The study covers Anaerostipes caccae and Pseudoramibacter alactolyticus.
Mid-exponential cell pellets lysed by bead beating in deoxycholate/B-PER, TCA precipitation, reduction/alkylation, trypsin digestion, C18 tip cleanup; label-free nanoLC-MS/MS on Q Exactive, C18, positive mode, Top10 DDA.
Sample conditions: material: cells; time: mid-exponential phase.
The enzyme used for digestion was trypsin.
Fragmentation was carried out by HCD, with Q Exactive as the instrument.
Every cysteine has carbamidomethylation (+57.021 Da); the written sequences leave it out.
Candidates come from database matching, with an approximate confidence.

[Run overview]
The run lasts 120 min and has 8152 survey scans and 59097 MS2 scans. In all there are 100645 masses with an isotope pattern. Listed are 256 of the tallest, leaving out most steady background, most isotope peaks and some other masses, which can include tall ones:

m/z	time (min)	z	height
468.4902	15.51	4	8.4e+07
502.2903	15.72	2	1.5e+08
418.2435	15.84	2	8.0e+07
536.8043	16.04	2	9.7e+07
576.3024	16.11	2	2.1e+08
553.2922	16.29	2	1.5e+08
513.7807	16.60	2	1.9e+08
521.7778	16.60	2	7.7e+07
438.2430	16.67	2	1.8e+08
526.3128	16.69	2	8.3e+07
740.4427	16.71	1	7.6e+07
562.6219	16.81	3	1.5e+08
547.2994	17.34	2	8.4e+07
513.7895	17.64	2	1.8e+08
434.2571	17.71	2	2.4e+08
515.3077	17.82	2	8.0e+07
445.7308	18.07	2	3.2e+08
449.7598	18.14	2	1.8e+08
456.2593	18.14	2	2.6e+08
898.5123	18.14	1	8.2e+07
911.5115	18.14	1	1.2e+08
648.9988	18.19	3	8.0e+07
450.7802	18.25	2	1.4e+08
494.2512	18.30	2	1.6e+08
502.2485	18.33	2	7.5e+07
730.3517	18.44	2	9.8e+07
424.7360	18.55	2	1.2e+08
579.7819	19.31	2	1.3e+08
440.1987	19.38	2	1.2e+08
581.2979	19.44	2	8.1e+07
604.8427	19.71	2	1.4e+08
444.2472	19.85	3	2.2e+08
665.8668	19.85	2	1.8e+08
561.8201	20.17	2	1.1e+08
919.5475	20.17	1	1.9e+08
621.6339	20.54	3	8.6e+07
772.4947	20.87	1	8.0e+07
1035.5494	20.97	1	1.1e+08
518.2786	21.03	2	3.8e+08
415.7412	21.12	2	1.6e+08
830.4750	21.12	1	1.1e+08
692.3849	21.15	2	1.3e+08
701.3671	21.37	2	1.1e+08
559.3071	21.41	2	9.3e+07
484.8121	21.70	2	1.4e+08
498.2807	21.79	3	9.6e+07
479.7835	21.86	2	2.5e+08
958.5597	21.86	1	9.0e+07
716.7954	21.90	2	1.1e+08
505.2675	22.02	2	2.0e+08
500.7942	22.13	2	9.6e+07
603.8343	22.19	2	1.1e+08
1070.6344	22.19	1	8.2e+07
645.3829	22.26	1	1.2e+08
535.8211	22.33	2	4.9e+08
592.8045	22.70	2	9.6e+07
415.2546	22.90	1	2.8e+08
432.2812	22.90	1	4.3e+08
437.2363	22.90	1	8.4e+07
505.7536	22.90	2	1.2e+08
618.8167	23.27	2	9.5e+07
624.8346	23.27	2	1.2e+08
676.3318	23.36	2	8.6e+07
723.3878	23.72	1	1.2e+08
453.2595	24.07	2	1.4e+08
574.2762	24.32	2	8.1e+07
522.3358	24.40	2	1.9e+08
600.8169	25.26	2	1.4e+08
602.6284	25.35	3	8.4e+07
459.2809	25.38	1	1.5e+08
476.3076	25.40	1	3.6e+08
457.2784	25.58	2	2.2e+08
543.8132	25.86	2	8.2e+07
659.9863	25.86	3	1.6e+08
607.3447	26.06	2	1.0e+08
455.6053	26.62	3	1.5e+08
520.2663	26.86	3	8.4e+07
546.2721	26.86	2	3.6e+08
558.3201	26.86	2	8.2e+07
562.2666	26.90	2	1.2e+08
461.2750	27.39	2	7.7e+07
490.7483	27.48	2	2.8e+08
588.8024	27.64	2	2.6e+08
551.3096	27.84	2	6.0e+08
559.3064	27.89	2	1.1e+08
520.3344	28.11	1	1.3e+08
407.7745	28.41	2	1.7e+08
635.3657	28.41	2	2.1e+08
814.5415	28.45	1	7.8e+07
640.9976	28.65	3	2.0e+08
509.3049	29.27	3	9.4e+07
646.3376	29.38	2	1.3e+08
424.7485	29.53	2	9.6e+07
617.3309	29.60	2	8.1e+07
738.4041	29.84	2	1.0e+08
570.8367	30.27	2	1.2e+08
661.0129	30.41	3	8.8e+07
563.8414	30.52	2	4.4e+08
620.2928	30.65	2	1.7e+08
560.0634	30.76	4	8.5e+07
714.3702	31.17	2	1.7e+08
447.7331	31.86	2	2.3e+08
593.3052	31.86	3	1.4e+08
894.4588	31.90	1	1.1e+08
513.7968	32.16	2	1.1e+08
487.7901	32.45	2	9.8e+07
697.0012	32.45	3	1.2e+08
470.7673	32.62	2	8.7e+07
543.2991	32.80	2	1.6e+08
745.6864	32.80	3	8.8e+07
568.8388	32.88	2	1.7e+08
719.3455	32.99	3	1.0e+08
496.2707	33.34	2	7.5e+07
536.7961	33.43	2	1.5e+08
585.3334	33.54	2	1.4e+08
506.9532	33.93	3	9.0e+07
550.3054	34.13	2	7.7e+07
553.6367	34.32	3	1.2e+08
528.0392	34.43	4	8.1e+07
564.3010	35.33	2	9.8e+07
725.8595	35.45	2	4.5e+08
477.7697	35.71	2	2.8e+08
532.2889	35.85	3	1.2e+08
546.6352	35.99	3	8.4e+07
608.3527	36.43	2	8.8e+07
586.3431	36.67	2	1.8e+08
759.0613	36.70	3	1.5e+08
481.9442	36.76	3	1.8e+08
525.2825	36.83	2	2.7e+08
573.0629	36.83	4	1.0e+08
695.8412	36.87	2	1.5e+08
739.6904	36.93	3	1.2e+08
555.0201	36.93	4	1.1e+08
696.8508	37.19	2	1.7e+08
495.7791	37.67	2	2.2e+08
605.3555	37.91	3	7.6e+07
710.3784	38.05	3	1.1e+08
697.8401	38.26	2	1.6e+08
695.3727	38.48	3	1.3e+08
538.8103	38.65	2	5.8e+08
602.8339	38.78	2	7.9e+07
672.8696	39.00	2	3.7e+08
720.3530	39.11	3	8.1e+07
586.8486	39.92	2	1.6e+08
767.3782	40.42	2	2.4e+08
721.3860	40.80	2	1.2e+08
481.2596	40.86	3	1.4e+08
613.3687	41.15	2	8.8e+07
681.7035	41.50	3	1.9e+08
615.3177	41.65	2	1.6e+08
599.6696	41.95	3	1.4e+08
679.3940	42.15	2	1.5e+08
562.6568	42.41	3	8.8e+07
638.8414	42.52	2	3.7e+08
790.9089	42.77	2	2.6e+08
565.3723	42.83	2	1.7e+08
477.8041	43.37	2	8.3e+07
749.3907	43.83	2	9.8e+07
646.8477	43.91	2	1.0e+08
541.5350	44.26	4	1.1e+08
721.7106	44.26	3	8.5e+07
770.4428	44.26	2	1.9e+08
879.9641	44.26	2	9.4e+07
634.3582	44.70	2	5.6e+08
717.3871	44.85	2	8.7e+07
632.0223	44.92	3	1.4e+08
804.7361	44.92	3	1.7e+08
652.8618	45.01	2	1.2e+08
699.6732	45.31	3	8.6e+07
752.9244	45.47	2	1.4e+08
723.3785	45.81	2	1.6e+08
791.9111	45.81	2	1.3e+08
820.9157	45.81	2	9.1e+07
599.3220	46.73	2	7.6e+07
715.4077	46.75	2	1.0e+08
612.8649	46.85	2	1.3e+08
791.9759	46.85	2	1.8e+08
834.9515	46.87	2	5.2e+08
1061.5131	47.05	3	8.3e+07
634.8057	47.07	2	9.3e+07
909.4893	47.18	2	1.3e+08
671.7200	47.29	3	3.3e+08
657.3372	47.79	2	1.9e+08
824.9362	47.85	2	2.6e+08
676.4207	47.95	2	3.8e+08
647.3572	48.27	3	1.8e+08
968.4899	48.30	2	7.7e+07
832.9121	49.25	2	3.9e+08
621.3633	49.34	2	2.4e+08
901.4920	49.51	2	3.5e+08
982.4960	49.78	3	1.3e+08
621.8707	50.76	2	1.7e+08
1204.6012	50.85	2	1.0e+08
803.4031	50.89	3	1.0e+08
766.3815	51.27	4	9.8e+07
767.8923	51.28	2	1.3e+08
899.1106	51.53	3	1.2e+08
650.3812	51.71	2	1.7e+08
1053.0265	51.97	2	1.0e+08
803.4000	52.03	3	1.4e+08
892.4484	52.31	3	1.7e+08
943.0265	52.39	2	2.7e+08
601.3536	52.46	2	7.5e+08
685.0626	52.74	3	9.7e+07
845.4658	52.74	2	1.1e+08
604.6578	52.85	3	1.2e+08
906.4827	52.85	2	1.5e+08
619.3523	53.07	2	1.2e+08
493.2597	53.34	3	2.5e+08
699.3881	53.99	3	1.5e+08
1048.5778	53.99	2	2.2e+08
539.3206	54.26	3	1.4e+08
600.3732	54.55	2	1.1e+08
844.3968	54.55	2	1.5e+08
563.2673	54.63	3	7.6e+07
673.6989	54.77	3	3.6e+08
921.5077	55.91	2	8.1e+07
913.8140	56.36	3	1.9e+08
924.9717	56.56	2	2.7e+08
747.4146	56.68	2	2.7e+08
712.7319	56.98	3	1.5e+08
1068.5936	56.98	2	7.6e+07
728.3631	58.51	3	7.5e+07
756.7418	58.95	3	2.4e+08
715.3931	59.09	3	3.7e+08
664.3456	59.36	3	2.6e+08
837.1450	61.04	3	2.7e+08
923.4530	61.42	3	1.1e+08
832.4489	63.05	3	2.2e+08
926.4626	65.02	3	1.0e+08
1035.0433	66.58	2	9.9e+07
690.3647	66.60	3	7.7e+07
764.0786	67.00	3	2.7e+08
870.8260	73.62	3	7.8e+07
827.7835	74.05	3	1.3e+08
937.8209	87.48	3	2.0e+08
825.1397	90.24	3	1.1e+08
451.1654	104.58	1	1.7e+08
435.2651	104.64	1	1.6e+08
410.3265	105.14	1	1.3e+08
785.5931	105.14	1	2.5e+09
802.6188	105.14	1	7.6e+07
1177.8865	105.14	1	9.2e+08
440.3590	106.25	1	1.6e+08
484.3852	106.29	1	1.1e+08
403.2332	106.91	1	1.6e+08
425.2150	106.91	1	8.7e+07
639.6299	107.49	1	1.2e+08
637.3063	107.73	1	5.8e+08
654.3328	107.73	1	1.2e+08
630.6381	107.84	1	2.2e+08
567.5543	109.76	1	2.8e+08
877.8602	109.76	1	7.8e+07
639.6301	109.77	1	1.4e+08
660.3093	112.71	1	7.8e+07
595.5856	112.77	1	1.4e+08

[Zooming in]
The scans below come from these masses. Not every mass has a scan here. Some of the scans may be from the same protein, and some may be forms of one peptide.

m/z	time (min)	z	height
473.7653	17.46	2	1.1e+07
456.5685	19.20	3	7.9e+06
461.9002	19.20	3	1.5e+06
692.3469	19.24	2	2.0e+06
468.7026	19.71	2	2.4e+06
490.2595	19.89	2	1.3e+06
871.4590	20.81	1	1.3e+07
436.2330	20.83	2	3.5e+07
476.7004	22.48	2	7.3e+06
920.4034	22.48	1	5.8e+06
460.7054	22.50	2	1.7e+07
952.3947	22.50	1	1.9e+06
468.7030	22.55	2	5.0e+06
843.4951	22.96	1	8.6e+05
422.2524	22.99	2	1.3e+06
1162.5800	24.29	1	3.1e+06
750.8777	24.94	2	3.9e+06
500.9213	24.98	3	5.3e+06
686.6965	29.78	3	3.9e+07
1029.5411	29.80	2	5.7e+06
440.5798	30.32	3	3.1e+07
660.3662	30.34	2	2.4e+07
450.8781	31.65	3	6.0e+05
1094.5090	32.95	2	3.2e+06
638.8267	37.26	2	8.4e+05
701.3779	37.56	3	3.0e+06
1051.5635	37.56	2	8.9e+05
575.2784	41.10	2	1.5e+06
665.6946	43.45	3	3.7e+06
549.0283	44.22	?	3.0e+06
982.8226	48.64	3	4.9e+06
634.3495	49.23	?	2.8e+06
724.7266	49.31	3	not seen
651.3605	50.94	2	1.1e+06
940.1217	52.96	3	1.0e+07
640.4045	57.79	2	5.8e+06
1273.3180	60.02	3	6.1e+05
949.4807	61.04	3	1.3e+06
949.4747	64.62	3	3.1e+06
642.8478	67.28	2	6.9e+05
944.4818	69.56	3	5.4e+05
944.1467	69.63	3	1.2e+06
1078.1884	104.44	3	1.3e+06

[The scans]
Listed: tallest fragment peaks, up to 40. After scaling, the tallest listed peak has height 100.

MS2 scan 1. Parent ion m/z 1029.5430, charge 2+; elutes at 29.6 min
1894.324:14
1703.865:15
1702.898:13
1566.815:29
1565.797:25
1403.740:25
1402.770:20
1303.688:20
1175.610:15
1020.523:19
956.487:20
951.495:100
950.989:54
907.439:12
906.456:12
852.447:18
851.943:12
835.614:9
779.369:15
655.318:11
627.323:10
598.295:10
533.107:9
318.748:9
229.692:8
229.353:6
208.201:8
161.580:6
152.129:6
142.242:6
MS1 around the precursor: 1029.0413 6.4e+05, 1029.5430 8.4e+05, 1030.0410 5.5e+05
Ions assigned:
1175.610 y(10)
1303.688 y(11)
1402.770 y(12)
1565.797 y(13)
1702.898 y(14)
851.943 y(14)^2+
950.989 y(16)^2+
655.318 b(6)
906.456 b(16)^2+
627.323 a(6)
1020.523 p-NH3^2+
598.295 internal-PTHYV
852.447 y(14)^2+ 13C
951.495 y(16)^2+ 13C
Sequence: GVPTHYVQELSDRETVVK at M+1 (good)
Protein: Phosphoribosylaminoimidazole-succinocarboxamide synthase (purC, B0MBN9, Anaerostipes caccae)

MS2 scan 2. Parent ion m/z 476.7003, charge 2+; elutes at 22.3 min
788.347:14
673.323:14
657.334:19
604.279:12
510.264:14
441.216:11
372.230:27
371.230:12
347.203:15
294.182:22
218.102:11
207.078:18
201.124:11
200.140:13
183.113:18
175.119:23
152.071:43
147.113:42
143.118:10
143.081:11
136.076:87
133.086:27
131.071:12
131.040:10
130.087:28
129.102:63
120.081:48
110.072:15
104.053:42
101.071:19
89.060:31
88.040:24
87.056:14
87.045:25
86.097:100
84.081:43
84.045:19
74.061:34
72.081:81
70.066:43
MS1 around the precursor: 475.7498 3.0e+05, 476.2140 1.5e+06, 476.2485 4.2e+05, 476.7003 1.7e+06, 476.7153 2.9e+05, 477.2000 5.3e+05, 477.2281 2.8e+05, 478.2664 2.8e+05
Ions assigned:
147.113 y(1)
294.182 y(2)
441.216 y(3)
604.279 y(4)
129.102 y(1)-H2O
130.087 y(1)-NH3
207.078 a(2)
84.081 imm. K-NH3
87.056 imm. N
104.053 imm. M
120.081 imm. F
136.076 imm. Y
Sequence: M[Oxidation]SNYM[Oxidation]FK (firm)
Protein: Phosphoribosylaminoimidazole-succinocarboxamide synthase (purC, B0MBN9, Anaerostipes caccae)

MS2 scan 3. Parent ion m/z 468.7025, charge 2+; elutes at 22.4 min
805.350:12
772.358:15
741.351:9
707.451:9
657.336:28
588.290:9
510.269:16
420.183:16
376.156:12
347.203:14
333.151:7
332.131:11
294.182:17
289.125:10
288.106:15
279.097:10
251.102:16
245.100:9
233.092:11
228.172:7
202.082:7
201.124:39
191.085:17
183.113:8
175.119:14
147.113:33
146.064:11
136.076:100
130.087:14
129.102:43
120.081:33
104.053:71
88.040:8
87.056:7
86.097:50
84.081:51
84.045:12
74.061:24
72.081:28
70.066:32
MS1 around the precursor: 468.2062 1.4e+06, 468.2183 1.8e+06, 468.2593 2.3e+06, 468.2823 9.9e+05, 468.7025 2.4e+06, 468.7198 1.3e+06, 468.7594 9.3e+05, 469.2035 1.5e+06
Ions assigned:
147.113 y(1)
294.182 y(2)
805.350 y(6)
129.102 y(1)-H2O
130.087 y(1)-NH3
741.351 y(6)-CH4SO
191.085 a(2)
84.081 imm. K-NH3
87.056 imm. N
104.053 imm. M
120.081 imm. F
136.076 imm. Y
Sequence: MSNYM[Oxidation]FK (fair) or M[Oxidation]SNYMFK (speculative)
The site of the modification is ambiguous.
Protein: Phosphoribosylaminoimidazole-succinocarboxamide synthase (purC, B0MBN9, Anaerostipes caccae)
Another precursor seems to contribute: YDFYTAR [z=2] - y(1) 175.119, b(2) 279.097, y(3) 347.203, y(4) 510.269, y(5) 657.336, y(6) 772.358

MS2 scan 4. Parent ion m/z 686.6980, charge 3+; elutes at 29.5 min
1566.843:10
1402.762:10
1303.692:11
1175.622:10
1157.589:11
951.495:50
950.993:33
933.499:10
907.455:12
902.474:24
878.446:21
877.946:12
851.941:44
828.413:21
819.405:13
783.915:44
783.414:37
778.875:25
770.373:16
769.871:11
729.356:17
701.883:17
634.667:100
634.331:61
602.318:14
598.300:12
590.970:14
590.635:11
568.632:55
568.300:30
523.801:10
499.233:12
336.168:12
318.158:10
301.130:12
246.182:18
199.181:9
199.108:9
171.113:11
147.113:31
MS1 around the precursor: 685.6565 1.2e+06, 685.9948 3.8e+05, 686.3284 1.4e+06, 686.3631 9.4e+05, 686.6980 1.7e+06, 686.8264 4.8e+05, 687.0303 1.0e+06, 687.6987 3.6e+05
Ions assigned:
147.113 y(1)
246.182 y(2)
933.499 y(8)
523.801 y(9)^2+
1175.622 y(10)
1303.692 y(11)
1402.762 y(12)
701.883 y(12)^2+
783.414 y(13)^2+
851.941 y(14)^2+
902.474 y(15)^2+
950.993 y(16)^2+
634.331 y(16)^3+
318.158 internal-PTH-H2O
336.168 internal-PTH
499.233 internal-PTHY
598.300 internal-PTHYV
634.667 y(16)^3+ 13C
783.915 y(13)^2+ 13C
951.495 y(16)^2+ 13C
Sequence: GVPTHYVQELSDRETVVK at M+1 (firm)
Protein: Phosphoribosylaminoimidazole-succinocarboxamide synthase (purC, B0MBN9, Anaerostipes caccae)

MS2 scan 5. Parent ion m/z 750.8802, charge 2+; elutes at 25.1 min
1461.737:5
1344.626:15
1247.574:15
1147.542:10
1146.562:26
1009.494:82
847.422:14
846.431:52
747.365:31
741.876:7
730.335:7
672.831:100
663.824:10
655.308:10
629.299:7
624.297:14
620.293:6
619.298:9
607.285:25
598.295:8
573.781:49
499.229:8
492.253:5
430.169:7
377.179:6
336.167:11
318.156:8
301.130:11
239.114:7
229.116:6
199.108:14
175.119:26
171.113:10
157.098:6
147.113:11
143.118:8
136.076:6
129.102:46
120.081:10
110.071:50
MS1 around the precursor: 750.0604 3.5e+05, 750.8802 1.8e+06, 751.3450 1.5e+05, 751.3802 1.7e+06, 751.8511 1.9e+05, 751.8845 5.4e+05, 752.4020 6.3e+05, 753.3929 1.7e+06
Ions assigned:
175.119 y(1)
377.179 y(3)
619.298 y(5)
747.365 y(6)
846.431 y(7)
1009.494 y(8)
1146.562 y(9)
573.781 y(9)^2+
624.297 y(10)^2+
672.831 y(11)^2+
157.098 b(2)
492.253 b(5)
663.824 b(12)^2+
730.335 y(6)-NH3
129.102 a(2)
741.876 p-H2O^2+
171.113 internal-PT-CO
199.108 internal-PT
239.114 internal-TH
301.130 internal-HY
318.156 internal-PTH-H2O
336.167 internal-PTH
499.229 internal-PTHY
598.295 internal-PTHYV
110.071 imm. H
136.076 imm. Y
Sequence: GVPTHYVQELSDR (firm)
Protein: Phosphoribosylaminoimidazole-succinocarboxamide synthase (purC, B0MBN9, Anaerostipes caccae)

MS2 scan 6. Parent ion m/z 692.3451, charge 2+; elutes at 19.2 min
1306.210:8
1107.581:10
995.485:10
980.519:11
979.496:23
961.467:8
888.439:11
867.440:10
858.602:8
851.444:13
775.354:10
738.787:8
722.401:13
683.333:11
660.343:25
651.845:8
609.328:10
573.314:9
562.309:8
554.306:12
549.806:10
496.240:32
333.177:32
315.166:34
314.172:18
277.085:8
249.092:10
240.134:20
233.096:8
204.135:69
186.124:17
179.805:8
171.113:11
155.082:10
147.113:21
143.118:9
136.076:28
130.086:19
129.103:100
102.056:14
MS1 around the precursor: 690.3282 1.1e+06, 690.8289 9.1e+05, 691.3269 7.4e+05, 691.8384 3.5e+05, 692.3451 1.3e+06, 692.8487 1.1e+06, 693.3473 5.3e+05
Ions assigned:
147.113 y(1)
204.135 y(2)
333.177 y(3)
496.240 y(4)
609.328 y(5)
722.401 y(6)
851.444 y(7)
979.496 y(8)
554.306 y(9)^2+
277.085 b(2)
775.354 b(6)
888.439 b(7)
129.103 y(1)-H2O
130.086 y(1)-NH3
186.124 y(2)-H2O
315.166 y(3)-H2O
249.092 a(2)
660.343 p-CH4SO^2+
683.333 p-H2O^2+
102.056 imm. E
136.076 imm. Y
Sequence: M[Oxidation]EKQELLYEGK (firm)
Protein: Phosphoribosylaminoimidazole-succinocarboxamide synthase (purC, B0MBN9, Anaerostipes caccae)

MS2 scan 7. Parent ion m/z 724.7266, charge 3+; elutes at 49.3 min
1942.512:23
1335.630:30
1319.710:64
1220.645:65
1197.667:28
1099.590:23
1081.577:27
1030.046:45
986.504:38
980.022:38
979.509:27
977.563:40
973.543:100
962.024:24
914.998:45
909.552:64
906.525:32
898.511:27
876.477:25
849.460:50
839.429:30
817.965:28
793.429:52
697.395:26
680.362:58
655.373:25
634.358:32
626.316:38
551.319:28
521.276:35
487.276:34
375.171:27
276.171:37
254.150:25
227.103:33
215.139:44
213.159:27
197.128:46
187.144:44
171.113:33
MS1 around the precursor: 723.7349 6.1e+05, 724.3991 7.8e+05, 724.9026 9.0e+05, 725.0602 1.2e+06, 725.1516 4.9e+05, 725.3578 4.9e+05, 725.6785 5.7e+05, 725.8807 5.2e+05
Ions assigned:
551.319 y(4)
680.362 y(5)
906.525 y(7)
977.563 y(8)
1220.645 y(10)
1319.710 y(11)
914.998 y(15)^2+
979.509 y(16)^2+
1030.046 y(17)^2+
215.139 b(2)
197.128 b(2)-H2O
187.144 a(2)
Sequence: ITEYAFKVNEALIEEFKK (firm)
Protein: Phosphoribosylaminoimidazole-succinocarboxamide synthase (purC, B0MBN9, Anaerostipes caccae)

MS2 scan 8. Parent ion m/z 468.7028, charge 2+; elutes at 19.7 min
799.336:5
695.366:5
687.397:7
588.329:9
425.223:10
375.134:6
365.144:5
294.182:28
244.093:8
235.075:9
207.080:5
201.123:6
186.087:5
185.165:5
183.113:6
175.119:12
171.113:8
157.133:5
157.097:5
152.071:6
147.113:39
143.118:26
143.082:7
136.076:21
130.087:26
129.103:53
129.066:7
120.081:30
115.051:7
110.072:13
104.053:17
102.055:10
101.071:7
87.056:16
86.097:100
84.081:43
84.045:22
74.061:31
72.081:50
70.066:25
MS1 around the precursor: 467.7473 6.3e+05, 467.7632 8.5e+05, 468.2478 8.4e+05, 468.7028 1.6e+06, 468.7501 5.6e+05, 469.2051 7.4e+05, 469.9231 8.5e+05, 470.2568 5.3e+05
Relative to scan 2, this peptide measures about 16.00 Da lighter. Shared peaks include scan 2's y(1) and y(2). Moved by the same mass: scan 2's y(3) to 425.223.
Ions assigned:
147.113 y(1)
294.182 y(2)
425.223 y(3)
235.075 b(2)
129.103 y(1)-H2O
130.087 y(1)-NH3
207.080 a(2)
365.144 internal-SNY
84.081 imm. K-NH3
87.056 imm. N
104.053 imm. M
120.081 imm. F
136.076 imm. Y
Sequence: M[Oxidation]SNYMFK (firm)
Protein: Phosphoribosylaminoimidazole-succinocarboxamide synthase (purC, B0MBN9, Anaerostipes caccae)

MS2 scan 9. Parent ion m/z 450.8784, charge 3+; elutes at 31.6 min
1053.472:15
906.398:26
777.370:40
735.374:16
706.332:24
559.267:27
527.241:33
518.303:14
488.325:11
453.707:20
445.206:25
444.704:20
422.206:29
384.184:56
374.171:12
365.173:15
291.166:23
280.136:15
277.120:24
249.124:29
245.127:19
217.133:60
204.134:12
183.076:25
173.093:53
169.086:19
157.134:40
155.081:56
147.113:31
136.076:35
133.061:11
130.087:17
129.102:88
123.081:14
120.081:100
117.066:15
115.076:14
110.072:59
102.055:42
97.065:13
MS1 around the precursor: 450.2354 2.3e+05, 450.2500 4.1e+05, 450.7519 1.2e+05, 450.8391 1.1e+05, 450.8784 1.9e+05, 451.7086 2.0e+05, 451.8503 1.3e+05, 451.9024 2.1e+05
Ions assigned:
147.113 y(1)
204.134 y(2)
291.166 y(3)
422.206 y(4)
559.267 y(5)
280.136 y(5)^2+
706.332 y(6)
777.370 y(7)
906.398 y(8)
453.707 y(8)^2+
1053.472 y(9)
527.241 y(9)^2+
384.184 y(10)^3+
445.206 b(4)
129.102 y(1)-H2O
130.087 y(1)-NH3
444.704 y(8)-H2O^2+
183.076 b(2)-H2O
102.055 a(1)
173.093 a(2)
217.133 internal-PF-CO
245.127 internal-PF
249.124 internal-FE-CO
277.120 internal-FE
374.171 internal-PFE
110.072 imm. H
120.081 imm. F
Sequence: EAPFEAFHMSGK (firm)
Protein: PF03932 family protein CutC (cutC, B0MJA3, Anaerostipes caccae)

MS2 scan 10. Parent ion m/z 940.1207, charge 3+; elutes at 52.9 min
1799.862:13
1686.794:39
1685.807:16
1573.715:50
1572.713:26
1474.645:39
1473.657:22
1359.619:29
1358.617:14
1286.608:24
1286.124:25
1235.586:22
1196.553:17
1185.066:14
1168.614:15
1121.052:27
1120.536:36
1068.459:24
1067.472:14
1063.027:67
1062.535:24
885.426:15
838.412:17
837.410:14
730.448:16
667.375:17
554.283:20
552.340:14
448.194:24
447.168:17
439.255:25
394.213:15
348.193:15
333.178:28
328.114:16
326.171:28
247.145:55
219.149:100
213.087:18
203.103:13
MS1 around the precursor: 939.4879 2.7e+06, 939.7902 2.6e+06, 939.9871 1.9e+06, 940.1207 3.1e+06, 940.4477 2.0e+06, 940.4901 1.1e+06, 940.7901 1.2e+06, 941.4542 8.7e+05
Ions assigned:
333.178 y(3)
838.412 y(8)
1068.459 y(10)
1196.553 y(11)
1359.619 y(12)
1474.645 y(13)
1573.715 y(14)
1686.794 y(15)
1799.862 y(16)
1063.027 y(19)^2+
1120.536 y(20)^2+
1185.066 y(21)^2+
1235.586 y(22)^2+
1286.124 y(23)^2+
247.145 b(2)
348.193 b(3)
219.149 a(2)
203.103 internal-TT
213.087 internal-DP
326.171 internal-PDL
328.114 internal-DPD
439.255 internal-PDLL
552.340 internal-PDLLI
Sequence: VFTTEDPDLLIVDYKDDATAFN[Deamidated]GEK at M+1 (good)
Protein: Phosphoribosylaminoimidazole-succinocarboxamide synthase (purC, B0MBN9, Anaerostipes caccae)

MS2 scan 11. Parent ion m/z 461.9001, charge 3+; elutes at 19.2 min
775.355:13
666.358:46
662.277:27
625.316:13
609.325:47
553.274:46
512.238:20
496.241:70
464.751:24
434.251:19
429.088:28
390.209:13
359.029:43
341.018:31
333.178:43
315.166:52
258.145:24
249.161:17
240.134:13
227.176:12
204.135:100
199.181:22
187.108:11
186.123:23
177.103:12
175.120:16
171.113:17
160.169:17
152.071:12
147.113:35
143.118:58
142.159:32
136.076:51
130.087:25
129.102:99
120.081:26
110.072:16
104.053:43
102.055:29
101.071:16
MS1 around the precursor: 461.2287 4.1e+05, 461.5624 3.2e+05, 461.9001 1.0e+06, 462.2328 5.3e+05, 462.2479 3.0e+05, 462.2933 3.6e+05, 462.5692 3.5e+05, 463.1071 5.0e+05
The same neutral mass as scan 6, at another charge and at about the same time. Recurring here: that scan's y(1), y(2), y(3), y(4) and y(5).
Ions assigned:
147.113 y(1)
204.135 y(2)
333.178 y(3)
496.241 y(4)
609.325 y(5)
662.277 b(5)
129.102 y(1)-H2O
130.087 y(1)-NH3
186.123 y(2)-H2O
187.108 y(2)-NH3
315.166 y(3)-H2O
199.181 internal-LL-CO
227.176 internal-LL
240.134 internal-EK-H2O
258.145 internal-EK
101.071 imm. Q
102.055 imm. E
104.053 imm. M
136.076 imm. Y
Sequence: M[Oxidation]EKQELLYEGK (firm)
Protein: Phosphoribosylaminoimidazole-succinocarboxamide synthase (purC, B0MBN9, Anaerostipes caccae)

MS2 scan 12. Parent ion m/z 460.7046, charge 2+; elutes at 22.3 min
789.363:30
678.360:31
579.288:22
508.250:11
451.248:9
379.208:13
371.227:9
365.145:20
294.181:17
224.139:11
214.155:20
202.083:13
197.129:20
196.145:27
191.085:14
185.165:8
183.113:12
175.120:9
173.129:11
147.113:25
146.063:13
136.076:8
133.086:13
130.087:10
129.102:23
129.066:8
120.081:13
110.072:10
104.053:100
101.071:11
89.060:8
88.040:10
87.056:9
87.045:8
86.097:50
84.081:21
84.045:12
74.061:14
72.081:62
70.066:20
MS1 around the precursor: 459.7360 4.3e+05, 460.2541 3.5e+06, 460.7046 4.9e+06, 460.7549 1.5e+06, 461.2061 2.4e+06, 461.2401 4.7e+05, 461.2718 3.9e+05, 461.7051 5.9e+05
Ions assigned:
147.113 y(1)
294.181 y(2)
789.363 y(6)
129.102 y(1)-H2O
130.087 y(1)-NH3
191.085 a(2)
365.145 internal-SNY
84.081 imm. K-NH3
87.056 imm. N
104.053 imm. M
120.081 imm. F
136.076 imm. Y
Sequence: MSNYMFK (good)
Protein: Phosphoribosylaminoimidazole-succinocarboxamide synthase (purC, B0MBN9, Anaerostipes caccae)
Another precursor seems to contribute: QIVAEFGR [z=2] - y(1) 175.120, y(3) 379.208, y(4) 508.250, y(5) 579.288, y(6) 678.360

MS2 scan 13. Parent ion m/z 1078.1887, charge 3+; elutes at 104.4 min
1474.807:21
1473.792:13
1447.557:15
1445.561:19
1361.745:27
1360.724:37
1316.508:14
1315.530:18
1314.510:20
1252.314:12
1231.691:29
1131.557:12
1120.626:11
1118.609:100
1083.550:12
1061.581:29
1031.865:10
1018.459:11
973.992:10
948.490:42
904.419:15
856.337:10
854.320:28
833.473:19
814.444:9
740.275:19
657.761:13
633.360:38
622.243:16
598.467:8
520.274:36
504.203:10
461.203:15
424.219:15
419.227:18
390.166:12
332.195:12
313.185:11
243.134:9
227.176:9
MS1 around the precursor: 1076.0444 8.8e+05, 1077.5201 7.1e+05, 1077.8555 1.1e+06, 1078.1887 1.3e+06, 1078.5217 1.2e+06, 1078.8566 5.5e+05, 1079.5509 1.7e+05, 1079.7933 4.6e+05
Ions assigned:
332.195 y(3)
419.227 y(4)
520.274 y(5)
633.360 y(6)
833.473 y(8)
948.490 y(9)
1061.581 y(10)
1118.609 y(11)
1231.691 y(12)
1360.724 y(13)
1473.792 y(14)
740.275 b(6)
854.320 b(7)
1314.510 b(11)
1445.561 b(12)
243.134 internal-IE
313.185 internal-IQA
390.166 internal-PYE
461.203 internal-PYEA
1474.807 y(14) 13C
Sequence: AFDM[Oxidation]CVNPYEAMIQAIELGIDTVLTSGQK at M+2 (good)
Protein: PF03932 family protein CutC (cutC, B0MJA3, Anaerostipes caccae)

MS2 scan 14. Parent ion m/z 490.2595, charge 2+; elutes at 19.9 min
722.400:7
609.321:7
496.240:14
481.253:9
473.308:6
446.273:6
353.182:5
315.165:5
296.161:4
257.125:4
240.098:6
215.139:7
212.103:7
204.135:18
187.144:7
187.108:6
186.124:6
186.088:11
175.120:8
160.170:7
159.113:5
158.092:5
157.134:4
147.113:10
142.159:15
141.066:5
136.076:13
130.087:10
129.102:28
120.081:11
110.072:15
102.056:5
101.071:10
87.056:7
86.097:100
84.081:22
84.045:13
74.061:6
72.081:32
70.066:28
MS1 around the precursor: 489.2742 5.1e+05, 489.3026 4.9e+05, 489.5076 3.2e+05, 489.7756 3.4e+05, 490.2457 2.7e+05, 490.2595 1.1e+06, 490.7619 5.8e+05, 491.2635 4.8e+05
Against scan 6, the neutral mass is about 404.17 Da lighter. Recurring here: scan 6's y(1), y(2), y(4), y(5) and y(6).
Ions assigned:
147.113 y(1)
204.135 y(2)
496.240 y(4)
609.321 y(5)
722.400 y(6)
129.102 y(1)-H2O
130.087 y(1)-NH3
186.124 y(2)-H2O
187.108 y(2)-NH3
315.165 y(3)-H2O
296.161 y(5)-H2O^2+
240.098 b(2)-H2O
353.182 b(3)-H2O
101.071 a(1)
481.253 p-H2O^2+
84.045 imm. E-H2O
84.081 imm. K-NH3
86.097 imm. L/I
102.056 imm. E
136.076 imm. Y
Sequence: QELLYEGK (firm)
Protein: Phosphoribosylaminoimidazole-succinocarboxamide synthase (purC, B0MBN9, Anaerostipes caccae)

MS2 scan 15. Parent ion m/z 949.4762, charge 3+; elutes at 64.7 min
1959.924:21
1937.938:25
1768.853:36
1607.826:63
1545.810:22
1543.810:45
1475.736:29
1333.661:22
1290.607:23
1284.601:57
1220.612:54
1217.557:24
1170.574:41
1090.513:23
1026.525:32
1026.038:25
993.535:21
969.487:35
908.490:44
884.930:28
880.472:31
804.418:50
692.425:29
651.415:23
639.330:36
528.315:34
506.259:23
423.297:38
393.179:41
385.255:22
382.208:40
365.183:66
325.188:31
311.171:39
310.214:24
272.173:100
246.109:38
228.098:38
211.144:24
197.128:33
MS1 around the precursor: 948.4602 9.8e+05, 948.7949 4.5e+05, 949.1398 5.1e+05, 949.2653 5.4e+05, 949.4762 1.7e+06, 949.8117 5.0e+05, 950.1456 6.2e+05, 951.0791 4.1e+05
Ions assigned:
272.173 y(2)
385.255 y(3)
692.425 y(6)
908.490 y(8)
1170.574 y(10)
1284.601 y(11)
1607.826 y(14)
804.418 y(14)^2+
969.487 y(17)^2+
1026.038 y(18)^2+
246.109 b(3)
393.179 b(4)
506.259 b(5)
1937.938 b(18)
1220.612 y(11)-CH4SO
228.098 b(3)-H2O
1543.810 b(15)-H2O
365.183 a(4)
211.144 internal-PL
Sequence: TSGFIGTMLGICPLLNM[Oxidation]DSEGHLIPR at M+1 (good)
Protein: EDD domain protein, DegV family (ANACAC_00893, B0MBV3, Anaerostipes caccae)

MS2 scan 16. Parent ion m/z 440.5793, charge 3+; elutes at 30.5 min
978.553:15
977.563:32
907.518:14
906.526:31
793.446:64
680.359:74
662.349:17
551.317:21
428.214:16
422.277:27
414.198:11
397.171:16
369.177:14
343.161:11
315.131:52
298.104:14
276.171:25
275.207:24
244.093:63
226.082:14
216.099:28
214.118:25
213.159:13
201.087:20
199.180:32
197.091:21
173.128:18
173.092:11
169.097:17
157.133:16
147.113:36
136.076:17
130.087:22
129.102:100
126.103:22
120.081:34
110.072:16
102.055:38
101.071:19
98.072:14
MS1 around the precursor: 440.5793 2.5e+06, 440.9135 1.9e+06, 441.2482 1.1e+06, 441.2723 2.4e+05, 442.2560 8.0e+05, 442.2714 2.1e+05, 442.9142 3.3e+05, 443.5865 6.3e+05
Relative to scan 7, the neutral mass is about 852.44 Da lighter. The peaks in common include scan 7's y(4), y(5), y(7) and y(8).
Ions assigned:
147.113 y(1)
275.207 y(2)
422.277 y(3)
551.317 y(4)
680.359 y(5)
793.446 y(6)
906.526 y(7)
977.563 y(8)
214.118 b(2)
343.161 b(3)
414.198 b(4)
129.102 y(1)-H2O
130.087 y(1)-NH3
662.349 y(5)-H2O
197.091 b(2)-NH3
397.171 b(4)-NH3
173.092 internal-EA-CO
201.087 internal-EA
216.099 internal-NE-CO
226.082 internal-NE-H2O
244.093 internal-NE
276.171 internal-FK
315.131 internal-NEA
428.214 internal-NEAL
102.055 imm. E
120.081 imm. F
Sequence: VNEALIEEFKK (firm)
Protein: Phosphoribosylaminoimidazole-succinocarboxamide synthase (purC, B0MBN9, Anaerostipes caccae)

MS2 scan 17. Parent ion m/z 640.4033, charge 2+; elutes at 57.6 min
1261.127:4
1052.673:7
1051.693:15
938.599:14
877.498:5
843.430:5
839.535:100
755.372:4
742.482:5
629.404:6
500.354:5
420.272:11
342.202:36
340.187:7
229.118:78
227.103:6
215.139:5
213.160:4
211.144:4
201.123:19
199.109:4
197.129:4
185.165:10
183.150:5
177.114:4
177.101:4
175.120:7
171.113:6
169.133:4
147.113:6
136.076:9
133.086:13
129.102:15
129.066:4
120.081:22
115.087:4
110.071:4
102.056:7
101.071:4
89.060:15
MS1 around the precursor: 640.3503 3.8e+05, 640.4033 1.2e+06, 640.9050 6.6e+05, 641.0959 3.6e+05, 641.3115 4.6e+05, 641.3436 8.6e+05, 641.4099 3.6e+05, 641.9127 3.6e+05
Ions assigned:
175.120 y(1)
500.354 y(4)
629.404 y(5)
742.482 y(6)
839.535 y(7)
420.272 y(7)^2+
938.599 y(8)
1051.693 y(9)
229.118 b(2)
342.202 b(3)
201.123 a(2)
169.133 internal-VP-CO
183.150 internal-PL-CO
185.165 internal-IV-CO
197.129 internal-VP
211.144 internal-PL
213.160 internal-IV
340.187 internal-PLE
102.056 imm. E
Sequence: VEIVPLEVIIR (firm)
Protein: Phosphoribosylaminoimidazole-succinocarboxamide synthase (purC, B0MBN9, Anaerostipes caccae)

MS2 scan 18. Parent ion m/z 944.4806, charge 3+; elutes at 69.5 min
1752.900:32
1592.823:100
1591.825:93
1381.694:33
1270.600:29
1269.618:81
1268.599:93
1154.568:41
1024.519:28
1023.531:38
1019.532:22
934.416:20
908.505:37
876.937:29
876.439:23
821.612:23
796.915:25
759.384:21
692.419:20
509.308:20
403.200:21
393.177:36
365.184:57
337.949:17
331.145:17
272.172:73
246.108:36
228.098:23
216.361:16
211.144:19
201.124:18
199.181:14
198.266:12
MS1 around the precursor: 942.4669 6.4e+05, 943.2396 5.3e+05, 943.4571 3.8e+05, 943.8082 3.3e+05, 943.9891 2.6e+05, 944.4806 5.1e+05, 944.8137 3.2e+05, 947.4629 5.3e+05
Ions assigned:
272.172 y(2)
692.419 y(6)
908.505 y(8)
1023.531 y(9)
1154.568 y(10)
1268.599 y(11)
1381.694 y(12)
1591.825 y(14)
876.439 y(15)^2+
246.108 b(3)
393.177 b(4)
228.098 b(3)-H2O
1270.600 b(24)-H2O^2+
365.184 a(4)
211.144 internal-PL
331.145 internal-GIC
403.200 internal-IGTM
876.937 y(15)^2+ 13C
1592.823 y(14) 13C
Sequence: TSGFIGTMLGICPLLNMDSEGHLIPR at M+2 (good)
Protein: EDD domain protein, DegV family (ANACAC_00893, B0MBV3, Anaerostipes caccae)

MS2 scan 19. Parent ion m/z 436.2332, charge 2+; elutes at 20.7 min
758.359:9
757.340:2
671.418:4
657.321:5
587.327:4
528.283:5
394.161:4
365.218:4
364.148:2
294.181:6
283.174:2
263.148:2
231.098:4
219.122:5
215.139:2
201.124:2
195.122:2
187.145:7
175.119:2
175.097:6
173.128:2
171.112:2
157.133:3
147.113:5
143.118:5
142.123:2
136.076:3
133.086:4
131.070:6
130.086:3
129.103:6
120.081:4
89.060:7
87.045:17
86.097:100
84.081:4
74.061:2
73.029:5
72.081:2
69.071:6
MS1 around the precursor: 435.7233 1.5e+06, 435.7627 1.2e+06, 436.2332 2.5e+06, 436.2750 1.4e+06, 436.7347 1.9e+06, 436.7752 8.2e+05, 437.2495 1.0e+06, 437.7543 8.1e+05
Ions assigned:
147.113 y(1)
294.181 y(2)
365.218 y(3)
528.283 y(4)
657.321 y(5)
215.139 b(2)
129.103 y(1)-H2O
130.086 y(1)-NH3
187.145 a(2)
231.098 internal-TE
364.148 internal-EYA
394.161 internal-TEY
74.061 imm. T
84.081 imm. K-NH3
86.097 imm. L/I
120.081 imm. F
136.076 imm. Y
Sequence: ITEYAFK (firm)
Protein: Phosphoribosylaminoimidazole-succinocarboxamide synthase (purC, B0MBN9, Anaerostipes caccae)

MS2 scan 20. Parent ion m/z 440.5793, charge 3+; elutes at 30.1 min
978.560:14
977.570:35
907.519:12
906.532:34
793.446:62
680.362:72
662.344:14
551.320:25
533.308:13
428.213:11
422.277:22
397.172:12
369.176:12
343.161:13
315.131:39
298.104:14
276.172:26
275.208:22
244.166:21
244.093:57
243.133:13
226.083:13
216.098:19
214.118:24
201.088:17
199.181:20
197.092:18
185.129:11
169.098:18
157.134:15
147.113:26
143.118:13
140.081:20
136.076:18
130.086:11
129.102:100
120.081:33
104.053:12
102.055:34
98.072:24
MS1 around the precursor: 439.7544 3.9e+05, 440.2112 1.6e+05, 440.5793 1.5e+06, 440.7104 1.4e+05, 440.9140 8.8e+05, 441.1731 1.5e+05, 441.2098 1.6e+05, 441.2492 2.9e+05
Same precursor as scan 16 and at about the same time. Recurring here: that scan's y(1), y(2), y(3), y(4), y(5), y(6), y(7) and y(8).
Ions assigned:
147.113 y(1)
275.208 y(2)
422.277 y(3)
551.320 y(4)
680.362 y(5)
793.446 y(6)
906.532 y(7)
977.570 y(8)
214.118 b(2)
343.161 b(3)
129.102 y(1)-H2O
130.086 y(1)-NH3
533.308 y(4)-H2O
197.092 b(2)-NH3
397.172 b(4)-NH3
157.134 internal-AL-CO
185.129 internal-AL
201.088 internal-EA
216.098 internal-NE-CO
226.083 internal-NE-H2O
243.133 internal-IE
244.093 internal-NE
276.172 internal-FK
315.131 internal-NEA
428.213 internal-NEAL
102.055 imm. E
120.081 imm. F
Sequence: VNEALIEEFKK (firm)
Protein: Phosphoribosylaminoimidazole-succinocarboxamide synthase (purC, B0MBN9, Anaerostipes caccae)

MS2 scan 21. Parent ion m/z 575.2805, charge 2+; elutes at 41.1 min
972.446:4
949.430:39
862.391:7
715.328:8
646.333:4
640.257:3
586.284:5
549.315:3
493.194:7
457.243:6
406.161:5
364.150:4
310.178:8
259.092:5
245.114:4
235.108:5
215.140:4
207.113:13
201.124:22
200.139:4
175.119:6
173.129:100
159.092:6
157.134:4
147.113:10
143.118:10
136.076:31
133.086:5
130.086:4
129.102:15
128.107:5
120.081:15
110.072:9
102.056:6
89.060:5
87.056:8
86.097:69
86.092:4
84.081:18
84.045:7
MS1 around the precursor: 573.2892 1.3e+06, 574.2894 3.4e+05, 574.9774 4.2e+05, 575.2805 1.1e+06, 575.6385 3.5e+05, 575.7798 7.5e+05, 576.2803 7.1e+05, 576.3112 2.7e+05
Ions assigned:
147.113 y(1)
310.178 y(2)
457.243 y(3)
586.284 y(4)
715.328 y(5)
862.391 y(6)
949.430 y(7)
201.124 b(2)
129.102 y(1)-H2O
130.086 y(1)-NH3
173.129 a(2)
207.113 internal-SF-CO
235.108 internal-SF
259.092 internal-EE
364.150 internal-SFE
406.161 internal-FEE
493.194 internal-SFEE
84.045 imm. E-H2O
84.081 imm. K-NH3
86.097 imm. L/I
102.056 imm. E
120.081 imm. F
136.076 imm. Y
Sequence: SISFEEFYK (firm)
Protein: EDD domain protein, DegV family (ANACAC_00893, B0MBV3, Anaerostipes caccae)

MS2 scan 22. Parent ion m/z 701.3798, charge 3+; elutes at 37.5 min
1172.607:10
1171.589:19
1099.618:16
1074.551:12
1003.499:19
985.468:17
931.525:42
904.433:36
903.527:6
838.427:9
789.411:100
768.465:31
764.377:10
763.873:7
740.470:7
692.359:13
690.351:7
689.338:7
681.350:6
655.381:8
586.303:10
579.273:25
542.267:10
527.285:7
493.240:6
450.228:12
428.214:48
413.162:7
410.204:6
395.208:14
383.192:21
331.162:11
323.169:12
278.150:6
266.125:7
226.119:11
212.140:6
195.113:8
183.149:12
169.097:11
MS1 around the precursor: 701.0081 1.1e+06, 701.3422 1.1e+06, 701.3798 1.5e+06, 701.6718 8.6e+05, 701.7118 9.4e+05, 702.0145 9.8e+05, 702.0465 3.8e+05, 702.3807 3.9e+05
Ions assigned:
450.228 y(4)
579.273 y(5)
692.359 y(6)
789.411 y(7)
395.208 y(7)^2+
904.433 y(8)
1003.499 y(9)
1074.551 y(10)
1171.589 y(11)
586.303 y(11)^2+
655.381 b(6)
768.465 b(7)
931.525 b(8)
1099.618 b(10)
740.470 a(7)
903.527 a(8)
169.097 internal-PA
383.192 internal-PAVD
428.214 internal-EQGI
Sequence: KIVEQGIYPAVDPLESTSR (firm)
Protein: ATP synthase subunit beta (atpD, E6MDW3, Pseudoramibacter alactolyticus)

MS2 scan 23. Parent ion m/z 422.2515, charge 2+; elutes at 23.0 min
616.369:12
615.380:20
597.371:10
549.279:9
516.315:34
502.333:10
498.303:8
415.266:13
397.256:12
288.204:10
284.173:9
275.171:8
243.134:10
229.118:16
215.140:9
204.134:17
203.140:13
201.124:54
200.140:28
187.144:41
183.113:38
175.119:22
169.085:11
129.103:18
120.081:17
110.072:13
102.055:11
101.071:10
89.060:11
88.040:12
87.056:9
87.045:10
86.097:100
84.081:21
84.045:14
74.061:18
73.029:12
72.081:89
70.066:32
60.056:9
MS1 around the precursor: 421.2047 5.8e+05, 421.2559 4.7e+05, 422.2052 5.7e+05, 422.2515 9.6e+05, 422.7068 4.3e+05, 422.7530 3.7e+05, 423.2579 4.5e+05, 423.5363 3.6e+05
Ions assigned:
204.134 y(2)
275.171 y(3)
616.369 y(6)
129.103 y(1)-H2O
87.056 a(1)
200.140 a(2)
72.081 imm. V
84.045 imm. E-H2O
84.081 imm. K-NH3
86.097 imm. L/I
102.055 imm. E
Sequence: NLLEVAGK (good)
Protein: PF03932 family protein CutC (cutC, B0MJA3, Anaerostipes caccae)

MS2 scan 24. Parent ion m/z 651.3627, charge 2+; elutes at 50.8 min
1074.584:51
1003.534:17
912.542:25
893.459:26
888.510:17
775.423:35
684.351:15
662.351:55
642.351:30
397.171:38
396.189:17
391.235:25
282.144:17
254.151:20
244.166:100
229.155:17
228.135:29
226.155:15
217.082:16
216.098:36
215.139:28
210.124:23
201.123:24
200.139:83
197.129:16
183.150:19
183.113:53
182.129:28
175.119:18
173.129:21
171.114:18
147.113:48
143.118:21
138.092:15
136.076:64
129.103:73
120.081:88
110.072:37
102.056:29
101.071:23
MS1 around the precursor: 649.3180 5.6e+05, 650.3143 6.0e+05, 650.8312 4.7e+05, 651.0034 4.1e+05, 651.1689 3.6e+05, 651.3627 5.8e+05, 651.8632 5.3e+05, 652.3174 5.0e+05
Ions assigned:
147.113 y(1)
244.166 y(2)
391.235 y(3)
662.351 y(6)
888.510 y(8)
1003.534 y(9)
1074.584 y(10)
228.135 b(2)
129.103 y(1)-H2O
226.155 y(2)-H2O
210.124 b(2)-H2O
282.144 b(3)-NH3
396.189 b(4)-H2O
397.171 b(4)-NH3
101.071 a(1)
200.139 a(2)
642.351 p-H2O^2+
143.118 internal-VA-CO
171.114 internal-VA
102.056 imm. E
120.081 imm. F
Sequence: QVADLIEAAFPK (firm)
Protein: EDD domain protein, DegV family (ANACAC_00893, B0MBV3, Anaerostipes caccae)

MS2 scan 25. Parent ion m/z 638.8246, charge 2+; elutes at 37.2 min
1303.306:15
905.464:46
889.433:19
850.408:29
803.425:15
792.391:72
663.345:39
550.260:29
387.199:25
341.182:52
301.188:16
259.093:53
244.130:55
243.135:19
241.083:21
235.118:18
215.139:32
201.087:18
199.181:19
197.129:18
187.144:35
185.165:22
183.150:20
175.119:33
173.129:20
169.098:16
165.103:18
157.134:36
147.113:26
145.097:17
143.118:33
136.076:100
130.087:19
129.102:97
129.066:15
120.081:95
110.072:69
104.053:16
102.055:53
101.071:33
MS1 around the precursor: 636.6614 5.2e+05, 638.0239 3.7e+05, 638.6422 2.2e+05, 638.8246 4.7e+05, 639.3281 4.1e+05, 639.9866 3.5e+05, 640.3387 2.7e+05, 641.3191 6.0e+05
Ions assigned:
175.119 y(1)
387.199 y(3)
550.260 y(4)
663.345 y(5)
792.391 y(6)
905.464 y(7)
259.093 b(2)
241.083 b(2)-H2O
102.055 a(1)
136.076 imm. Y
Sequence: EELLEIYPDR (firm)
Protein: EDD domain protein, DegV family (ANACAC_00893, B0MBV3, Anaerostipes caccae)

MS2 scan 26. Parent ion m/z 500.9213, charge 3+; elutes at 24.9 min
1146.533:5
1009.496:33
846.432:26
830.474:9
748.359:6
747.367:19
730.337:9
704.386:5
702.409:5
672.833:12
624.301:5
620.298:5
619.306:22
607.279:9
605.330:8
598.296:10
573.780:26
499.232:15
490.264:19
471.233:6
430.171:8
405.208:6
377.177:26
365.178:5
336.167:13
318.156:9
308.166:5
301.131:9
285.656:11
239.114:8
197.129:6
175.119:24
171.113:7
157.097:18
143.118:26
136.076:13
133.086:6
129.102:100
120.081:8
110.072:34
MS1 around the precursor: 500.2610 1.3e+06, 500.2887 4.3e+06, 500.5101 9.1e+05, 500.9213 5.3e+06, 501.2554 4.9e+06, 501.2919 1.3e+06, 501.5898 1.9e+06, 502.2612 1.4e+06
Same neutral mass as scan 5, at another charge and at about the same time. Shared peaks include scan 5's y(3), y(5), y(6), y(7), y(8), y(9)^2+, y(10)^2+ and y(11)^2+.
Ions assigned:
175.119 y(1)
377.177 y(3)
490.264 y(4)
619.306 y(5)
747.367 y(6)
846.432 y(7)
1009.496 y(8)
573.780 y(9)^2+
624.301 y(10)^2+
672.833 y(11)^2+
157.097 b(2)
730.337 y(6)-NH3
365.178 y(6)-H2O^2+
129.102 a(2)
197.129 internal-VP
239.114 internal-TH
301.131 internal-HY
318.156 internal-PTH-H2O
336.167 internal-PTH
499.232 internal-PTHY
598.296 internal-PTHYV
110.072 imm. H
136.076 imm. Y
Sequence: GVPTHYVQELSDR (firm)
Protein: Phosphoribosylaminoimidazole-succinocarboxamide synthase (purC, B0MBN9, Anaerostipes caccae)

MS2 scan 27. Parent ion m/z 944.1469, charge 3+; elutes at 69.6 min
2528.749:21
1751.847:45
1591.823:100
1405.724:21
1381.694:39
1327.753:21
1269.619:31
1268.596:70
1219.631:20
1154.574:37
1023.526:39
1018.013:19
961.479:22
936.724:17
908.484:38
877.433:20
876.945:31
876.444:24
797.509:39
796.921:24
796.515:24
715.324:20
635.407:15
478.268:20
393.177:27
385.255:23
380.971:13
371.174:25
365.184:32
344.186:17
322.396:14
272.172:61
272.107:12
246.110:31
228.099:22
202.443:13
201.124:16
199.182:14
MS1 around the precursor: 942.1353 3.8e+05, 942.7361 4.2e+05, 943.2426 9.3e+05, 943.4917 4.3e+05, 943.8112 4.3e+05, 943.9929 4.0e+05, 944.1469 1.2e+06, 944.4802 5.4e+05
Ions assigned:
272.172 y(2)
385.255 y(3)
635.407 y(5)
908.484 y(8)
1023.526 y(9)
1154.574 y(10)
1268.596 y(11)
1381.694 y(12)
1591.823 y(14)
1751.847 y(15)
876.444 y(15)^2+
961.479 y(17)^2+
1018.013 y(18)^2+
246.110 b(3)
393.177 b(4)
228.099 b(3)-H2O
365.184 a(4)
371.174 internal-ICP
876.945 y(15)^2+ 13C
Sequence: TSGFIGTMLGICPLLNMDSEGHLIPR at M+1 (firm)
Protein: EDD domain protein, DegV family (ANACAC_00893, B0MBV3, Anaerostipes caccae)

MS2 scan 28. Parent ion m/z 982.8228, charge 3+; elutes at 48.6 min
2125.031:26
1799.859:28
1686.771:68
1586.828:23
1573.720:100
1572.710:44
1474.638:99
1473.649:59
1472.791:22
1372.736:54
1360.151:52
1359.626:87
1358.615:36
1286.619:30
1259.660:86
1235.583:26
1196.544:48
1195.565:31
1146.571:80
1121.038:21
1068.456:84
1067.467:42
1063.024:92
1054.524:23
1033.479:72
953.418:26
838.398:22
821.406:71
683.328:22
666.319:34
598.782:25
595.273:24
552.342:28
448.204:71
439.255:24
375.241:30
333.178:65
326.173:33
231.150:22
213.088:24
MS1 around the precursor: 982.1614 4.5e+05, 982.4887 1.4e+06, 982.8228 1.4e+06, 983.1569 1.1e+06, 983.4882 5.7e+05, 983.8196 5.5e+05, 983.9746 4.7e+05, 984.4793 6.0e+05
Ions assigned:
333.178 y(3)
448.204 y(4)
595.273 y(5)
666.319 y(6)
838.398 y(8)
953.418 y(9)
1068.456 y(10)
1196.544 y(11)
598.782 y(11)^2+
1359.626 y(12)
1474.638 y(13)
1573.720 y(14)
1686.771 y(15)
1799.859 y(16)
2125.031 y(19)
1063.024 y(19)^2+
1235.583 y(22)^2+
375.241 b(3)
821.406 b(7)
1033.479 b(9)
1146.571 b(10)
1259.660 b(11)
1372.736 b(12)
1586.828 b(14)
1054.524 b(18)^2+
213.088 internal-DP
326.173 internal-PDL
439.255 internal-PDLL
552.342 internal-PDLLI
Sequence: KVFTTEDPDLLIVDYKDDATAFN[Deamidated]GEK at M+1 (good)
Protein: Phosphoribosylaminoimidazole-succinocarboxamide synthase (purC, B0MBN9, Anaerostipes caccae)

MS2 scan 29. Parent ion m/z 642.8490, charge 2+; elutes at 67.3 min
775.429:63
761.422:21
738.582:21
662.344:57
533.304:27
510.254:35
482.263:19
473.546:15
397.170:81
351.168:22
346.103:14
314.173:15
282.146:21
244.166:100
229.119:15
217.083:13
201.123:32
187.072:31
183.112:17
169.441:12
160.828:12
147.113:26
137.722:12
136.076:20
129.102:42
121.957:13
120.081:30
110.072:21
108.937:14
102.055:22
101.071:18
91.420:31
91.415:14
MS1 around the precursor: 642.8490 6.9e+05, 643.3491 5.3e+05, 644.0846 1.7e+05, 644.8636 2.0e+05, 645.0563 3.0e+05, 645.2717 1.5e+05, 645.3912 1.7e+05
Compared with scan 24, this peptide measures about 17.03 Da lighter. Recurring here: scan 24's y(1), y(2) and y(6).
Ions assigned:
147.113 y(1)
244.166 y(2)
533.304 y(5)
662.344 y(6)
775.429 y(7)
282.146 b(3)
397.170 b(4)
510.254 b(5)
129.102 y(1)-H2O
183.112 a(2)
482.263 a(5)
187.072 internal-AD
201.123 internal-DL-CO
229.119 internal-DL
314.173 internal-IEA
101.071 imm. Q
102.055 imm. E
120.081 imm. F
Sequence: [Gln->pyro-Glu]-QVADLIEAAFPK (firm)
Protein: EDD domain protein, DegV family (ANACAC_00893, B0MBV3, Anaerostipes caccae)

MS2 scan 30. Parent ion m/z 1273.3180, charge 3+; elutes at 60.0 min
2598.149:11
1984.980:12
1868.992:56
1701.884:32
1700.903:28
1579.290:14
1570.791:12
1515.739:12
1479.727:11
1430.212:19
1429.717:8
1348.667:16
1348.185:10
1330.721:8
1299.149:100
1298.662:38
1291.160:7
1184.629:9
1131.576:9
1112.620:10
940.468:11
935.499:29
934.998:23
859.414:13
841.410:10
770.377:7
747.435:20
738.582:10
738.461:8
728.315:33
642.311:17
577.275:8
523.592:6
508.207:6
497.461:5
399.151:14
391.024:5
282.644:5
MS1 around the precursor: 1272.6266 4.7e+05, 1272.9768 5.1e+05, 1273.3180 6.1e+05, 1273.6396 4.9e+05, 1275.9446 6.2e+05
Ions assigned:
747.435 y(7)
1112.620 y(10)
1330.721 y(12)
1700.903 y(16)
1868.992 y(18)
934.998 y(18)^2+
1298.662 y(25)^2+
1348.185 y(26)^2+
1429.717 y(27)^2+
859.414 b(9)
642.311 b(7)-H2O
770.377 b(8)-H2O
841.410 b(9)-H2O
940.468 b(10)-H2O
399.151 internal-PADD
935.499 y(18)^2+ 13C
1430.212 y(27)^2+ 13C
Sequence: N[Deamidated]GSITSVQAVYVPADDLTDPAPATTFAHLDATTVLSR at M+2 (tentative) or NGSITSVQ[Deamidated]AVYVPADDLTDPAPATTFAHLDATTVLSR at M+2 (speculative) or NGSITSVQAVYVPADDLTDPAPATTFAHLDATTVLSR at M+3 (speculative)
Either deamidation, or the instrument picked a heavier isotope.
Protein: ATP synthase subunit beta (atpD, E6MDW3, Pseudoramibacter alactolyticus)

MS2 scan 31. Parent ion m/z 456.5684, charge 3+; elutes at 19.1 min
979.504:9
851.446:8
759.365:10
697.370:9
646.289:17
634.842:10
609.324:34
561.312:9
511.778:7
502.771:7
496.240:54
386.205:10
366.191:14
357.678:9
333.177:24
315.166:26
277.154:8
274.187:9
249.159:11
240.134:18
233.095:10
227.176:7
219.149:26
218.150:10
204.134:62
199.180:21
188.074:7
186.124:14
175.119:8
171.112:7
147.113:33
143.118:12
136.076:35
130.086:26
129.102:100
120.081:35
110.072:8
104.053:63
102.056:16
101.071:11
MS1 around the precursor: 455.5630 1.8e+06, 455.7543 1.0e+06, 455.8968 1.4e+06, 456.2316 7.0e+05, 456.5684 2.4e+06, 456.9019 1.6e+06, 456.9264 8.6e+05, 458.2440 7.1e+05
Compared with scan 6, this peptide measures about 15.99 Da lighter. Recurring here: scan 6's y(1), y(2), y(3), y(4), y(5), y(7) and y(8). Moved by the same mass: scan 6's b(6) to 759.365.
Ions assigned:
147.113 y(1)
204.134 y(2)
333.177 y(3)
496.240 y(4)
609.324 y(5)
851.446 y(7)
979.504 y(8)
646.289 b(5)
759.365 b(6)
129.102 y(1)-H2O
130.086 y(1)-NH3
186.124 y(2)-H2O
315.166 y(3)-H2O
233.095 a(2)
199.180 internal-LL-CO
227.176 internal-LL
249.159 internal-LY-CO
277.154 internal-LY
386.205 internal-EKQ
101.071 imm. Q
102.056 imm. E
104.053 imm. M
136.076 imm. Y
Sequence: MEKQELLYEGK (firm)
Protein: Phosphoribosylaminoimidazole-succinocarboxamide synthase (purC, B0MBN9, Anaerostipes caccae)

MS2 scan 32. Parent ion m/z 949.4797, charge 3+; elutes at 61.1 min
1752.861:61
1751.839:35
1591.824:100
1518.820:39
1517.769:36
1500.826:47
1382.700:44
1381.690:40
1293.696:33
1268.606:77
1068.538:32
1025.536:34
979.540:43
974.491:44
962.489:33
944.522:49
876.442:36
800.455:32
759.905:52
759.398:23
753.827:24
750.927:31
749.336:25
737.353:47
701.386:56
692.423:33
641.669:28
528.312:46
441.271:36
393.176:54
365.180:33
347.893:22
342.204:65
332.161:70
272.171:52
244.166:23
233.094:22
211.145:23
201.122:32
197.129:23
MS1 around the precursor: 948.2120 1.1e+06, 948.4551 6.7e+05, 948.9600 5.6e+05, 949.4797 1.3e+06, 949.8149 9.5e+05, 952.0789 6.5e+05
Ions assigned:
272.171 y(2)
692.423 y(6)
1268.606 y(11)
1381.690 y(12)
1591.824 y(14)
1751.839 y(15)
876.442 y(15)^2+
393.176 b(4)
365.180 a(4)
1382.700 y(12) 13C
Sequence: TSGFIGTM[Oxidation]LGICPLLNMDSEGHLIPR at M+1 (good)
Protein: EDD domain protein, DegV family (ANACAC_00893, B0MBV3, Anaerostipes caccae)

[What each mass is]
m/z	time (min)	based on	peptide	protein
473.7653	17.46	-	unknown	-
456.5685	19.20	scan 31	MEKQELLYEGK	purC
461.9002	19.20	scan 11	M[Oxidation]EKQELLYEGK	purC
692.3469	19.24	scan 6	M[Oxidation]EKQELLYEGK	purC
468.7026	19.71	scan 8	M[Oxidation]SNYMFK	purC
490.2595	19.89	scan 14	QELLYEGK	purC
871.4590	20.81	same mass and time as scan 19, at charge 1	ITEYAFK	purC
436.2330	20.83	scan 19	ITEYAFK	purC
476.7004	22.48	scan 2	M[Oxidation]SNYM[Oxidation]FK	purC
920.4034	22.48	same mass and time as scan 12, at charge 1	MSNYMFK	purC
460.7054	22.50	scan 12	MSNYMFK	purC
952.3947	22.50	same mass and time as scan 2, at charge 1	M[Oxidation]SNYM[Oxidation]FK	purC
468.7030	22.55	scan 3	MSNYM[Oxidation]FK (site uncertain)	purC
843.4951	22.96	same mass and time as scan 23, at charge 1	NLLEVAGK	cutC
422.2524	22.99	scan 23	NLLEVAGK	cutC
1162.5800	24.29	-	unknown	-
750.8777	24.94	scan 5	GVPTHYVQELSDR	purC
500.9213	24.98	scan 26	GVPTHYVQELSDR	purC
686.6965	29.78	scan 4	GVPTHYVQELSDRETVVK at M+1	purC
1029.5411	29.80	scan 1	GVPTHYVQELSDRETVVK at M+1	purC
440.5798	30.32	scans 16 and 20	VNEALIEEFKK	purC
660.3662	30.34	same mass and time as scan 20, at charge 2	VNEALIEEFKK	purC
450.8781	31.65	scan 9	EAPFEAFHMSGK	cutC
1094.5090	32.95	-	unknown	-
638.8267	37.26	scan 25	EELLEIYPDR	EDD domain protein, DegV family (B0MBV3)
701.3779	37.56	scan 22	KIVEQGIYPAVDPLESTSR	atpD
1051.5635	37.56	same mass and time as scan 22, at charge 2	KIVEQGIYPAVDPLESTSR	atpD
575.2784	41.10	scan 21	SISFEEFYK	EDD domain protein, DegV family (B0MBV3)
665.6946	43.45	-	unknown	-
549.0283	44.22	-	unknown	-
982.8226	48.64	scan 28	KVFTTEDPDLLIVDYKDDATAFN[Deamidated]GEK at M+1	purC
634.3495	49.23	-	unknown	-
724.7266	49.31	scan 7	ITEYAFKVNEALIEEFKK	purC
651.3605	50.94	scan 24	QVADLIEAAFPK	EDD domain protein, DegV family (B0MBV3)
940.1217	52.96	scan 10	VFTTEDPDLLIVDYKDDATAFN[Deamidated]GEK at M+1	purC
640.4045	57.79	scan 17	VEIVPLEVIIR	purC
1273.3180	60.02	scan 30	N[Deamidated]GSITSVQAVYVPADDLTDPAPATTFAHLDATTVLSR at M+2 (uncertain)	atpD
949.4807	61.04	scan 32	TSGFIGTM[Oxidation]LGICPLLNMDSEGHLIPR at M+1	EDD domain protein, DegV family (B0MBV3)
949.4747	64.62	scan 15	TSGFIGTMLGICPLLNM[Oxidation]DSEGHLIPR at M+1	EDD domain protein, DegV family (B0MBV3)
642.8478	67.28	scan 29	[Gln->pyro-Glu]-QVADLIEAAFPK	EDD domain protein, DegV family (B0MBV3)
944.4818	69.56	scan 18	TSGFIGTMLGICPLLNMDSEGHLIPR at M+2	EDD domain protein, DegV family (B0MBV3)
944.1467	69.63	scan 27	TSGFIGTMLGICPLLNMDSEGHLIPR at M+1	EDD domain protein, DegV family (B0MBV3)
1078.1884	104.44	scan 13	AFDM[Oxidation]CVNPYEAMIQAIELGIDTVLTSGQK at M+2	cutC

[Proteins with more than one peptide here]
- Scans 1, 2, 3, 4, 5, 6, 7, 8, 10, 11, 12, 14, 16, 17, 19, 20, 26, 28 and 31: 11 peptides of Phosphoribosylaminoimidazole-succinocarboxamide synthase (purC, B0MBN9, Anaerostipes caccae). These scans cover residues 1-11, 14-39, 53-59, 65-82, 84-94 and 151-168 of its 234 residues.
- Scans 9, 13 and 23: 3 peptides of PF03932 family protein CutC (cutC, B0MJA3, Anaerostipes caccae). These scans cover residues 127-155, 167-174 and 195-206 of its 252 residues.
- Scans 15, 18, 21, 24, 25, 27, 29 and 32: 4 peptides of EDD domain protein, DegV family (ANACAC_00893, B0MBV3, Anaerostipes caccae). These scans cover residues 32-40, 93-102, 168-193 and 237-248 of its 282 residues.
- Scans 22 and 30: 2 peptides of ATP synthase subunit beta (atpD, E6MDW3, Pseudoramibacter alactolyticus). These scans cover residues 289-344 of its 469 residues.